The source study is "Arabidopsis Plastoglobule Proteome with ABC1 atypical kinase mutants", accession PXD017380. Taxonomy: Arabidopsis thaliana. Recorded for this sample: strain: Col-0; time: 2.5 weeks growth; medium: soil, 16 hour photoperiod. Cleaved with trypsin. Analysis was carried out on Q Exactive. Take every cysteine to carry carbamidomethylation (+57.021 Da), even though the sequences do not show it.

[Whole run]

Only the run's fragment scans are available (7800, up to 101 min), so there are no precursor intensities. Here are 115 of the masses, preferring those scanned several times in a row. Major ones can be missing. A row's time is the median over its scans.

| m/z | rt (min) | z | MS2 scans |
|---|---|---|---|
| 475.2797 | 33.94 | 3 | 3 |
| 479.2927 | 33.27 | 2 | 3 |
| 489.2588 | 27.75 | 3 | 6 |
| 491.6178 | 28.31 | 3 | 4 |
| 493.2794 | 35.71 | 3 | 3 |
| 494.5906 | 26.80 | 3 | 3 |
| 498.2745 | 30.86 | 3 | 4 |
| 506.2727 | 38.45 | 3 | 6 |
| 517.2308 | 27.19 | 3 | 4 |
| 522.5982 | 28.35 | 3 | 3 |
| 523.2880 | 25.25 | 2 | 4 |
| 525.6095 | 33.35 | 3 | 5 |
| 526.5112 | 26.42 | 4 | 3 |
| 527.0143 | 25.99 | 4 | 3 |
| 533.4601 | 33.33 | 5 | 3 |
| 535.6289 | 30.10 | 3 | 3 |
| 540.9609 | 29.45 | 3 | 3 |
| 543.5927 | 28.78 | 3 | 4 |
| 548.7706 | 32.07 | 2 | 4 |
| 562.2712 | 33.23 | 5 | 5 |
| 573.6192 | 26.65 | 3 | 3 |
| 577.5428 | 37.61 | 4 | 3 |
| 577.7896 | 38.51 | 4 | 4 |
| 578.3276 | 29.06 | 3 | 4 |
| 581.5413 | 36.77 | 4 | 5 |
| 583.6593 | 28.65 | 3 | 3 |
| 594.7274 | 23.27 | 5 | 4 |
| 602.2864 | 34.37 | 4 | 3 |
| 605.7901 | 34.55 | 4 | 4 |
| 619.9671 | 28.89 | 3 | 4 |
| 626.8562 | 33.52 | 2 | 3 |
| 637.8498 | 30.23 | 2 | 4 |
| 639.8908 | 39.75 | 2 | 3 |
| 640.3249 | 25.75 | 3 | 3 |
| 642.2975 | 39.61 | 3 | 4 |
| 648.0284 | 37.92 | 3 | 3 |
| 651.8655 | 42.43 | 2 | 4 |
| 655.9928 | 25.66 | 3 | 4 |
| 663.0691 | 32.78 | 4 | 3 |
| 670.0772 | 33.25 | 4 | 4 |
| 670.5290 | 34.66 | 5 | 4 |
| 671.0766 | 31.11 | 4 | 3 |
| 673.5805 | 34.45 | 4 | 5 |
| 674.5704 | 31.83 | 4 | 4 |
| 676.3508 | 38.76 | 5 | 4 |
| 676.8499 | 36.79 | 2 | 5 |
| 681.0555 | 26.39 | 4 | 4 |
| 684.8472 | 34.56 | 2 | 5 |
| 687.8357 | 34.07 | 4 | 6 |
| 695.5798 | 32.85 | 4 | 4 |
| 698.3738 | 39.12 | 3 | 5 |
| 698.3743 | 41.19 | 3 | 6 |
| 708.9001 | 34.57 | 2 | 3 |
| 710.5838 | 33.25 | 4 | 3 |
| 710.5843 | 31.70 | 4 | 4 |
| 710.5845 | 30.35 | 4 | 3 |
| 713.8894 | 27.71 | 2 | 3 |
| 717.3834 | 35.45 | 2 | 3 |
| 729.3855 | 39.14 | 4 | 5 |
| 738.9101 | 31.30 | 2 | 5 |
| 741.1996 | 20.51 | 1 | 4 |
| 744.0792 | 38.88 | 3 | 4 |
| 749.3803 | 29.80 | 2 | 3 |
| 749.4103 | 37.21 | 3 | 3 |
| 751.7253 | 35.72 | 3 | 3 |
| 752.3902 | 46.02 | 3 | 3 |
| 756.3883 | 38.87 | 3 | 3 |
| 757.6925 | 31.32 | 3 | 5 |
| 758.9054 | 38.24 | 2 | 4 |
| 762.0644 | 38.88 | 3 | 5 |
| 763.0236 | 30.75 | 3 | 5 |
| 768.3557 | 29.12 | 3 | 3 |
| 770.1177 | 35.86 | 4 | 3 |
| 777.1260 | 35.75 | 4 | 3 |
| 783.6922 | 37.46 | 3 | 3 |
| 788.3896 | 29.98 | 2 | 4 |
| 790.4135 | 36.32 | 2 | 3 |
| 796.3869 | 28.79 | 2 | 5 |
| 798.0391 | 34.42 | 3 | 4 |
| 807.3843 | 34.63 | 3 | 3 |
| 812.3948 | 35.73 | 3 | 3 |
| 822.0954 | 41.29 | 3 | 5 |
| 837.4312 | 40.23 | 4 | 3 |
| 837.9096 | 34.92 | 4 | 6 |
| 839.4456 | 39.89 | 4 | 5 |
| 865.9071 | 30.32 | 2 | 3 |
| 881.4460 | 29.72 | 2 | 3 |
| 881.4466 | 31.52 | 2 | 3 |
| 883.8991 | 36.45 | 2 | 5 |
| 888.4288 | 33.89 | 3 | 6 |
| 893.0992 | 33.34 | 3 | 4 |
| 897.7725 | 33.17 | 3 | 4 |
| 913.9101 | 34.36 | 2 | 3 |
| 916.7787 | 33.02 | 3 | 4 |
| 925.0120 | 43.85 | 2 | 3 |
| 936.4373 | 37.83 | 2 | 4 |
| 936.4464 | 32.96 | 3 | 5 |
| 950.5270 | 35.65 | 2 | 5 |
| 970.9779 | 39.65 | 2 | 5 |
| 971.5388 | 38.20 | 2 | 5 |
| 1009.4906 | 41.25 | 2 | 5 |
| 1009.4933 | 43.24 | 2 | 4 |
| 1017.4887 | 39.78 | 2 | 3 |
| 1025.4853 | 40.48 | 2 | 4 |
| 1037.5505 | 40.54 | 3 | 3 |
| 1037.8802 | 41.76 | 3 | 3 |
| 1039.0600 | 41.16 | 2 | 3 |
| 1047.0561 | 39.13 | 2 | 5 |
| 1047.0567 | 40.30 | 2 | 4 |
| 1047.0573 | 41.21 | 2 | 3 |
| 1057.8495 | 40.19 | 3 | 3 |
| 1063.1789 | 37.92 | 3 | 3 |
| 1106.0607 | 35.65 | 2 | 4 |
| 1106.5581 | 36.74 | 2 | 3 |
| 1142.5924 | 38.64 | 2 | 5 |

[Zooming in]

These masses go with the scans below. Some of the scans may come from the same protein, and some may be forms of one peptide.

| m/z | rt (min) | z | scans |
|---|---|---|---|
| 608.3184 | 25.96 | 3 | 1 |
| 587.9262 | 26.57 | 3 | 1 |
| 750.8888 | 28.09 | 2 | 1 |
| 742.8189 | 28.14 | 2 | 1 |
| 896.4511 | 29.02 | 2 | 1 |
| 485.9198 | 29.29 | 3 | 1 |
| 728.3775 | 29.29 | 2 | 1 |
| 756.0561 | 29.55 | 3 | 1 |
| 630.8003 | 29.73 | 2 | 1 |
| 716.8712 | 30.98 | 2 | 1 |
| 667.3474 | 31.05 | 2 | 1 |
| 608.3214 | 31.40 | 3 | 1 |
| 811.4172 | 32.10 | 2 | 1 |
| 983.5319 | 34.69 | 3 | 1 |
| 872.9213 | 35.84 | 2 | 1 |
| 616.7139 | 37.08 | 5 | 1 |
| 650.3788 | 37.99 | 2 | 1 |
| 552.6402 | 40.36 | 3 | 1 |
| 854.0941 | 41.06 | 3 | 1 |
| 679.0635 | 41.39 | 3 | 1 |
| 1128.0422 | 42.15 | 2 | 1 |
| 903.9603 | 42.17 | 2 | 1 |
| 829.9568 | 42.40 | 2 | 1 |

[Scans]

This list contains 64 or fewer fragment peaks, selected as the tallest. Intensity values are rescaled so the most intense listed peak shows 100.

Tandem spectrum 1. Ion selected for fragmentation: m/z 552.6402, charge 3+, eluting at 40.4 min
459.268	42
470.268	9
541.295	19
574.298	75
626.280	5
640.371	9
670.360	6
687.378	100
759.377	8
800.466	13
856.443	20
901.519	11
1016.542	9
Interpreted peaks: 459.268 y4, 574.298 y5, 687.378 y6, 800.466 y7, 901.519 y8, 1016.542 y9, 470.268 b4, 541.295 b5, 640.371 b6, 856.443 b8, 670.360 y6-NH3
Candidate: LVQEAVDTLLDNGIR, confident

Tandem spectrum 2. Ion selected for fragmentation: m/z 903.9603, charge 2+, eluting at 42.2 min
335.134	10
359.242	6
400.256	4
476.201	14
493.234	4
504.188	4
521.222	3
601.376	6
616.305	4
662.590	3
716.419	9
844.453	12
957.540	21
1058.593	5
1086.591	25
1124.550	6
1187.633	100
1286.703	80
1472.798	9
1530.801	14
Interpreted peaks: 359.242 y3, 601.376 y5, 844.453 y7, 957.540 y8, 1086.591 y9, 1187.633 y10, 1286.703 y11, 1472.798 y12, 335.134 b3, 521.222 b4, 504.188 b4-NH3
Candidate: YNGWVTELQDIELAR, confident

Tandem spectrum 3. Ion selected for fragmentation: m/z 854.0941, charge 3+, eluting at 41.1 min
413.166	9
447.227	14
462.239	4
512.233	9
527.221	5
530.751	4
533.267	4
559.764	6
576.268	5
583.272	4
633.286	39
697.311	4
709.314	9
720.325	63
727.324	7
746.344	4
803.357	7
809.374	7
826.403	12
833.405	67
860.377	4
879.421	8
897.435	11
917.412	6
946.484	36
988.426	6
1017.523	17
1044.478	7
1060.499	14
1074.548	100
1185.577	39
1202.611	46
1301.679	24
Interpreted peaks: 447.227 y4, 576.268 y5, 633.286 y6, 720.325 y7, 833.405 y8, 946.484 y9, 1017.523 y10, 1074.548 y11, 1202.611 y12, 1301.679 y13, 727.324 b7, 826.403 b8, 897.435 b9, 1060.499 b10, 1185.577 y12-NH3, 709.314 b7-H2O, 809.374 b8-NH3, 879.421 b9-H2O, 413.166 internal PDEA, 583.272 internal PDEAVA
Candidate: SINPDEAVAYGAAVQGAILSGEGNEK, confident

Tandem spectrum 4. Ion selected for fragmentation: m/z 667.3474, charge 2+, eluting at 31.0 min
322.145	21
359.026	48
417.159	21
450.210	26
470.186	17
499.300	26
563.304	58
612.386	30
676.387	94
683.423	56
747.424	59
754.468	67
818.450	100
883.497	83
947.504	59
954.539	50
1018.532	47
Interpreted peaks: 450.210 y3, 563.304 y4, 676.387 y5, 747.424 y6, 818.450 y7, 947.504 y8, 1018.532 y9, 499.300 y4-CH4SO, 612.386 y5-CH4SO, 683.423 y6-CH4SO, 954.539 y9-CH4SO
Candidate: VSEAEAALLQM[Oxidation]R, confident

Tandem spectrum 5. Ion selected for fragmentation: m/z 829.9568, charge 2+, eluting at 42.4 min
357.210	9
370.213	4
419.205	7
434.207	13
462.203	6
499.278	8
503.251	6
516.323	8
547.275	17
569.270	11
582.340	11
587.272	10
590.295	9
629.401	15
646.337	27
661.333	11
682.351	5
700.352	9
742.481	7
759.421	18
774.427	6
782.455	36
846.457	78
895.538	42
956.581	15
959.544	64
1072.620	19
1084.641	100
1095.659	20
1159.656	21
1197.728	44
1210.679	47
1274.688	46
Interpreted peaks: 419.205 y3, 547.275 y4, 646.337 y5, 759.421 y6, 846.457 y7, 959.544 y8, 1072.620 y9, 1159.656 y10, 1274.688 y11, 587.272 b6, 700.352 b7, 582.340 y5-CH4SO, 782.455 y7-CH4SO, 895.538 y8-CH4SO, 1095.659 y10-CH4SO, 1210.679 y11-CH4SO, 569.270 b6-H2O, 682.351 b7-H2O
Candidate: LDGVDSLLSIVQM[Oxidation]PR, leaning; or LDGVDSLLSIVQMP[Oxidation]R, doubtful
The doubt is over which residue is modified.

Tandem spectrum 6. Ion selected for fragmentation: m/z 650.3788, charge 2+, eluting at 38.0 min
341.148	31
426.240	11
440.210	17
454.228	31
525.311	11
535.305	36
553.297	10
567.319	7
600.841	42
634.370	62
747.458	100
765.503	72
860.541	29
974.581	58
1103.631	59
Interpreted peaks: 535.305 y5, 634.370 y6, 747.458 y7, 860.541 y8, 974.581 y9, 1103.631 y10, 600.841 y11++, 440.210 b4, 553.297 b5, 341.148 internal PEN, 454.228 internal PENI, 567.319 internal PENII
Candidate: VPENIIVGFVGR, confident

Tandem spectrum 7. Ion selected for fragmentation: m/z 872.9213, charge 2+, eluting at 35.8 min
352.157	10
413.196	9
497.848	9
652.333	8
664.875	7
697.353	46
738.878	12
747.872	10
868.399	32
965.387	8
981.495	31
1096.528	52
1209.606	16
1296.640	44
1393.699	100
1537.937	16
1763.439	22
Interpreted peaks: 652.333 y5, 868.399 y7, 981.495 y8, 1096.528 y9, 1209.606 y10, 1296.640 y11, 1393.699 y12, 697.353 y12++, 747.872 y13++, 352.157 b3, 738.878 y13-H2O++
Candidate: SYTPSLDLSEEQFTK, confident

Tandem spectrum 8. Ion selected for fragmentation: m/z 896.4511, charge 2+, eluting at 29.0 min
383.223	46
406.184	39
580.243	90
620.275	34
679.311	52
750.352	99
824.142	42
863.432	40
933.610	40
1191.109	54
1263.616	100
Interpreted peaks: none made
Candidate: no peptide assigned

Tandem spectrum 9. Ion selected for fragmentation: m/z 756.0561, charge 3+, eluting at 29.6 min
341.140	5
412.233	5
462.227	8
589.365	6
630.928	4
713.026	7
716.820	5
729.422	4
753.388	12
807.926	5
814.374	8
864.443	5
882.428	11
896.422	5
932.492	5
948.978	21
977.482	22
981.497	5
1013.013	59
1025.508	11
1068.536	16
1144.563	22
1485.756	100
Interpreted peaks: 462.227 y4, 753.388 y6, 882.428 y7, 981.497 y8, 1144.563 y9, 1485.756 y12, 948.978 y16++, 977.482 y17++, 1013.013 y18++, 1068.536 y19-NH3++
Candidate: IQAGPADKPMIYVEYKGEEK, fairly confident

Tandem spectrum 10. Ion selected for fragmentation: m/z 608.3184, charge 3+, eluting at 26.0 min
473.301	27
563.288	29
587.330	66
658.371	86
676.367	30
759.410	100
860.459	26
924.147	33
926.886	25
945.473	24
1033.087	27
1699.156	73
Interpreted peaks: 587.330 y5, 658.371 y6, 759.410 y7, 860.459 y8, 563.288 b5, 676.367 b6, 945.473 b9-H2O
Candidate: KPSSYIADTTTANAQVR, fairly confident

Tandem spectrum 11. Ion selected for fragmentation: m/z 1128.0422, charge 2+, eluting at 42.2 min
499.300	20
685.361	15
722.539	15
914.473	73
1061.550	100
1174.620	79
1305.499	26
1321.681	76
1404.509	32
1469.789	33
Interpreted peaks: 499.300 y4, 685.361 y6, 914.473 y9, 1061.550 y10, 1174.620 y11, 1321.681 y12
Candidate: EEVGEENFFLFGATADQVPR, fairly confident

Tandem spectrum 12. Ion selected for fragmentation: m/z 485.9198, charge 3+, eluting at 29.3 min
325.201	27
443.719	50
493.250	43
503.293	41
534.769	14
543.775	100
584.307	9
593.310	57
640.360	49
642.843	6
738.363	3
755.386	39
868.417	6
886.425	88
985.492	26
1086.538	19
Interpreted peaks: 503.293 y5, 640.360 y6, 755.386 y7, 886.425 y8, 443.719 y8++, 985.492 y9, 493.250 y9++, 1086.538 y10, 543.775 y10++, 593.310 y11++, 642.843 y12++, 738.363 y7-NH3, 868.417 y8-H2O, 534.769 y10-H2O++, 584.307 y11-H2O++
Candidate: GNVVTVMDHGASLR, confident

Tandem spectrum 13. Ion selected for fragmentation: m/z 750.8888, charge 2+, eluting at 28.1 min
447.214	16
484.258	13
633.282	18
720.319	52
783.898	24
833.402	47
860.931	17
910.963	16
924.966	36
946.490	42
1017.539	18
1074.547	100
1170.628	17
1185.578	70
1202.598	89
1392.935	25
Relative to scan 3, the neutral mass is about 1059.50 Da lighter. The peaks in common include scan 3's y6, y7, y8, y9, y10, y11 and y12.
Interpreted peaks: 447.214 y4, 633.282 y6, 720.319 y7, 833.402 y8, 946.490 y9, 1017.539 y10, 1074.547 y11, 1202.598 y12, 484.258 b6, 1185.578 y12-NH3
Candidate: GAAVQGAILSGEGNEK, confident

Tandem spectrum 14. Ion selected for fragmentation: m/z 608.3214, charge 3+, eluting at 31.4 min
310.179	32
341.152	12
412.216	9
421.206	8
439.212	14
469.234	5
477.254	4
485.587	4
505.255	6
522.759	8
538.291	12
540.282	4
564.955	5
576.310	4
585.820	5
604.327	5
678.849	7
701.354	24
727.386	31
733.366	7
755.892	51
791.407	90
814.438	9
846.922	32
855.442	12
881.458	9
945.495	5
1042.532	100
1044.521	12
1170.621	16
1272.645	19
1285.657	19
Against scan 9, the neutral mass is about 443.20 Da lighter. Shifted by that mass, divided by the ion's charge: scan 9's y6 to 310.179 (y2 here), y9 to 701.354 (y5 here), y12 to 1042.532 (y8 here), y16++ to 727.386 (y12++ here), y17++ to 755.892 (y13++ here).
Interpreted peaks: 310.179 y2, 439.212 y3, 701.354 y5, 814.438 y6, 1042.532 y8, 1170.621 y9, 585.820 y9++, 678.849 y11++, 727.386 y12++, 755.892 y13++, 791.407 y14++, 855.442 y15++, 538.291 b6, 505.255 b10++, 1285.657 b12, 421.206 y3-H2O, 846.922 y15-NH3++, 733.366 internal PMIYVE
Candidate: IQAGPADKPMIYVEYK, confident

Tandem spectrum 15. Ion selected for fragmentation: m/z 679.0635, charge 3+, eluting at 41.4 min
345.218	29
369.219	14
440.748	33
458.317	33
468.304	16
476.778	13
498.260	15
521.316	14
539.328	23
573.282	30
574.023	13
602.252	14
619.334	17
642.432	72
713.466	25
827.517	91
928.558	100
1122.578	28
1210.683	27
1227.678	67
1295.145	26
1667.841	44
Interpreted peaks: 458.317 y4, 642.432 y6, 713.466 y7, 827.517 y8, 928.558 y9, 1227.678 y12
Candidate: GVPVATVAINNATNAALLAVR, fairly confident

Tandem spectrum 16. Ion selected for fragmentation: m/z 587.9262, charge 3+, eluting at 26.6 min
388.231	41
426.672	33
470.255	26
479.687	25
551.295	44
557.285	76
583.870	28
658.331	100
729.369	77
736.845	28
Interpreted peaks: 470.255 y4, 557.285 y5, 658.331 y6, 729.369 y7
Candidate: TPEM[Oxidation]MYTYATSAHSR, tentative; or TPEMM[Oxidation]YTYATSAHSR, tentative
The doubt is over which residue is modified.

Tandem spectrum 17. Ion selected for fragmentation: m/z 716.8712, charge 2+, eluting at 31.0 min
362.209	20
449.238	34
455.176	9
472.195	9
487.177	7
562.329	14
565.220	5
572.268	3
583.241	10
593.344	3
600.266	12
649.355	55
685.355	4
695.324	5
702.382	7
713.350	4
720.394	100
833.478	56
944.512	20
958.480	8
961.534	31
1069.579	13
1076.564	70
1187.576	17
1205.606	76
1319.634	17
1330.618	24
Interpreted peaks: 362.209 y3, 449.238 y4, 649.355 y6, 720.394 y7, 833.478 y8, 961.534 y9, 1076.564 y10, 1205.606 y11, 600.266 b5, 713.350 b6, 702.382 y7-H2O, 944.512 y9-NH3, 455.176 b4-NH3, 583.241 b5-NH3, 572.268 a5, 685.355 a6, 487.177 internal NEDQ
Candidate: LNEDQLASLSSQK, confident

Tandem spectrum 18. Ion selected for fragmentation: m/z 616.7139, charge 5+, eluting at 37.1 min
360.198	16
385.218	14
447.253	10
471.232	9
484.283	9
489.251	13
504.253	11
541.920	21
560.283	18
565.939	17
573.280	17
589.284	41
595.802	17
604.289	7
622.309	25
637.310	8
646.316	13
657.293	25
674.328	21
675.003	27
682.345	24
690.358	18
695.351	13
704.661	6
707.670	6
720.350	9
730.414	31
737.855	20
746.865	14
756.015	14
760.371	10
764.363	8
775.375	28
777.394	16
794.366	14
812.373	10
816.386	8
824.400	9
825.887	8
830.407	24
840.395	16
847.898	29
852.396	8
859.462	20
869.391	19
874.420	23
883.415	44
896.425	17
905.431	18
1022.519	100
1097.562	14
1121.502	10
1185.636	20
Interpreted peaks: none made
Candidate: no peptide assigned

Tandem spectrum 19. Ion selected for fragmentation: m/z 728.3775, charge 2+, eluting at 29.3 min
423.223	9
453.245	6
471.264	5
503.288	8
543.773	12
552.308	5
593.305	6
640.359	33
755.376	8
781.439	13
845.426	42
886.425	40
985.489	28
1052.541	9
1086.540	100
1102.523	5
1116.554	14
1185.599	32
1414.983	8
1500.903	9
Same neutral mass as scan 12, in a different charge state and at about the same time. Recurring here: that scan's y5, y6, y7, y8, y9, y10, y10++ and y11++.
Interpreted peaks: 503.288 y5, 640.359 y6, 755.376 y7, 886.425 y8, 985.489 y9, 1086.540 y10, 543.773 y10++, 1185.599 y11, 593.305 y11++, 471.264 b5, 453.245 b5-H2O, 552.308 b6-H2O
Candidate: GNVVTVMDHGASLR, confident

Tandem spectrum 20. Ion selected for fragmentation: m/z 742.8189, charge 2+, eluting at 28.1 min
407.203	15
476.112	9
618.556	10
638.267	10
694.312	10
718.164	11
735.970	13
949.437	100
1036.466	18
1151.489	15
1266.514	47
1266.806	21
Interpreted peaks: 407.203 y3, 694.312 y6, 949.437 y9, 1036.466 y10, 1151.489 y11, 1266.514 y12
Candidate: AFDDSPASSAEMEK, fairly confident

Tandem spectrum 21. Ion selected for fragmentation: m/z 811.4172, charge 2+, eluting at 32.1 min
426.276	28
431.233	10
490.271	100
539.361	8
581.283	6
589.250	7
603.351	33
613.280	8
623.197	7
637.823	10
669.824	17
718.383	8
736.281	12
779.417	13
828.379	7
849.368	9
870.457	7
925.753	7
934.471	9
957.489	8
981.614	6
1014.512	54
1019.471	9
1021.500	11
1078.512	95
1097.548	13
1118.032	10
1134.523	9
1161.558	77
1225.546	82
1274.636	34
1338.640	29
Interpreted peaks: 490.271 y4, 603.351 y5, 718.383 y6, 934.471 y8, 1021.500 y9, 1078.512 y10, 1225.546 y11, 613.280 y11++, 1338.640 y12, 669.824 y12++, 1019.471 b10, 426.276 y4-CH4SO, 539.361 y5-CH4SO, 870.457 y8-CH4SO, 957.489 y9-CH4SO, 1014.512 y10-CH4SO, 1274.636 y12-CH4SO, 637.823 y12-CH4SO++, 779.417 parent-CH4SO++, 431.233 internal IIM[Oxidation]G
Candidate: VAIIM[Oxidation]GSDTDLPVM[Oxidation]K, confident

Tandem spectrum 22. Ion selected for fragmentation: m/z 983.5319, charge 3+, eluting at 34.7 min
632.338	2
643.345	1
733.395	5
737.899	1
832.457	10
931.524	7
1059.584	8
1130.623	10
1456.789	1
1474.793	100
Interpreted peaks: 1474.793 b14, 737.899 b14++, 1456.789 b14-H2O
Candidate: SPSLM[Oxidation]LVGKLIDGFLAEIASDANLKSDK, tentative

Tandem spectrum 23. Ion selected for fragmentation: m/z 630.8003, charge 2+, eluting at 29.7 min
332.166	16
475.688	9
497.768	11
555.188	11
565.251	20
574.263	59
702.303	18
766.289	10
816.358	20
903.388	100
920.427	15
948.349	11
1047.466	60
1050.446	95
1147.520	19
Interpreted peaks: 702.303 y6, 816.358 y7, 903.388 y8, 1050.446 y9, 1147.520 y10, 574.263 y10++, 565.251 y10-H2O++, 332.166 internal PFS
Candidate: LPFSNAPEDDR, confident

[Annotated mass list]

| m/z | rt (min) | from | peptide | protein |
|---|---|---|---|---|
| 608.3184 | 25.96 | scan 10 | KPSSYIADTTTANAQVR | CHLH |
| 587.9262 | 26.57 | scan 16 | TPEM[Oxidation]MYTYATSAHSR (site uncertain) | phosphoribosylaminoimidazole carboxylase (A0A654EZT9) |
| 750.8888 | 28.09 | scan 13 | GAAVQGAILSGEGNEK | HSP70-1 |
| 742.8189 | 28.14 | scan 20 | AFDDSPASSAEMEK | SPPA |
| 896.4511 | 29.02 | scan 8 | not assigned | - |
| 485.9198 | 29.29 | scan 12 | GNVVTVMDHGASLR | ASA2 |
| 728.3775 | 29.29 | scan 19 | GNVVTVMDHGASLR | ASA2 |
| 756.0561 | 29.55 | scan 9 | IQAGPADKPMIYVEYKGEEK | HSP70-1 |
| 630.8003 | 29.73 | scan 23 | LPFSNAPEDDR | ASA2 |
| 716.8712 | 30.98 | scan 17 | LNEDQLASLSSQK | TIG |
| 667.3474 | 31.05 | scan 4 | VSEAEAALLQM[Oxidation]R | P67 |
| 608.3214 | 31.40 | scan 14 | IQAGPADKPMIYVEYK | HSP70-1 |
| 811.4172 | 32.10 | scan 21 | VAIIM[Oxidation]GSDTDLPVM[Oxidation]K | phosphoribosylaminoimidazole carboxylase (A0A654EZT9) |
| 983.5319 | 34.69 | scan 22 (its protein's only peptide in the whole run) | SPSLM[Oxidation]LVGKLIDGFLAEIASDANLKSDK (uncertain) | At5g66560, if the peptide is right (rests on one peptide) |
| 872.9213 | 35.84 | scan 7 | SYTPSLDLSEEQFTK | ASA2 |
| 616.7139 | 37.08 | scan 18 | not assigned | - |
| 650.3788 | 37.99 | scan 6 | VPENIIVGFVGR | TIG |
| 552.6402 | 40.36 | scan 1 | LVQEAVDTLLDNGIR | rpoC1 |
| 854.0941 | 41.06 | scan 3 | SINPDEAVAYGAAVQGAILSGEGNEK | HSP70-1 |
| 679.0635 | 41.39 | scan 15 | GVPVATVAINNATNAALLAVR | phosphoribosylaminoimidazole carboxylase (A0A654EZT9) |
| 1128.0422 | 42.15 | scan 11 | EEVGEENFFLFGATADQVPR | PHS2 |
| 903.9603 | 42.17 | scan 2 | YNGWVTELQDIELAR | ZDS1 |
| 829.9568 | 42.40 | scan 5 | LDGVDSLLSIVQM[Oxidation]PR (site uncertain) | phosphoribosylaminoimidazole carboxylase (A0A654EZT9) |

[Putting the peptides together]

- Scans 3, 9, 13 and 14: 4 peptides of Heat shock 70 kDa protein 1 (HSP70-1, P22953). These scans cover residues 97-116 and 368-393 of its 651 residues.
- Scans 5, 15, 16 and 21: 4 peptides of phosphoribosylaminoimidazole carboxylase (AN1_LOCUS10229, A0A654EZT9). These scans cover residues 477-491, 514-528 and 565-600 of its 642 residues.
- Scans 6 and 17: 2 peptides of Trigger factor-like protein TIG, Chloroplastic (TIG, Q8S9L5). These scans cover residues 145-156 and 445-457 of its 547 residues.
- Scans 7, 12, 19 and 23: 3 peptides of Anthranilate synthase alpha subunit 2, chloroplastic (ASA2, P32069). These scans cover residues 70-84, 158-171 and 223-233 of its 621 residues.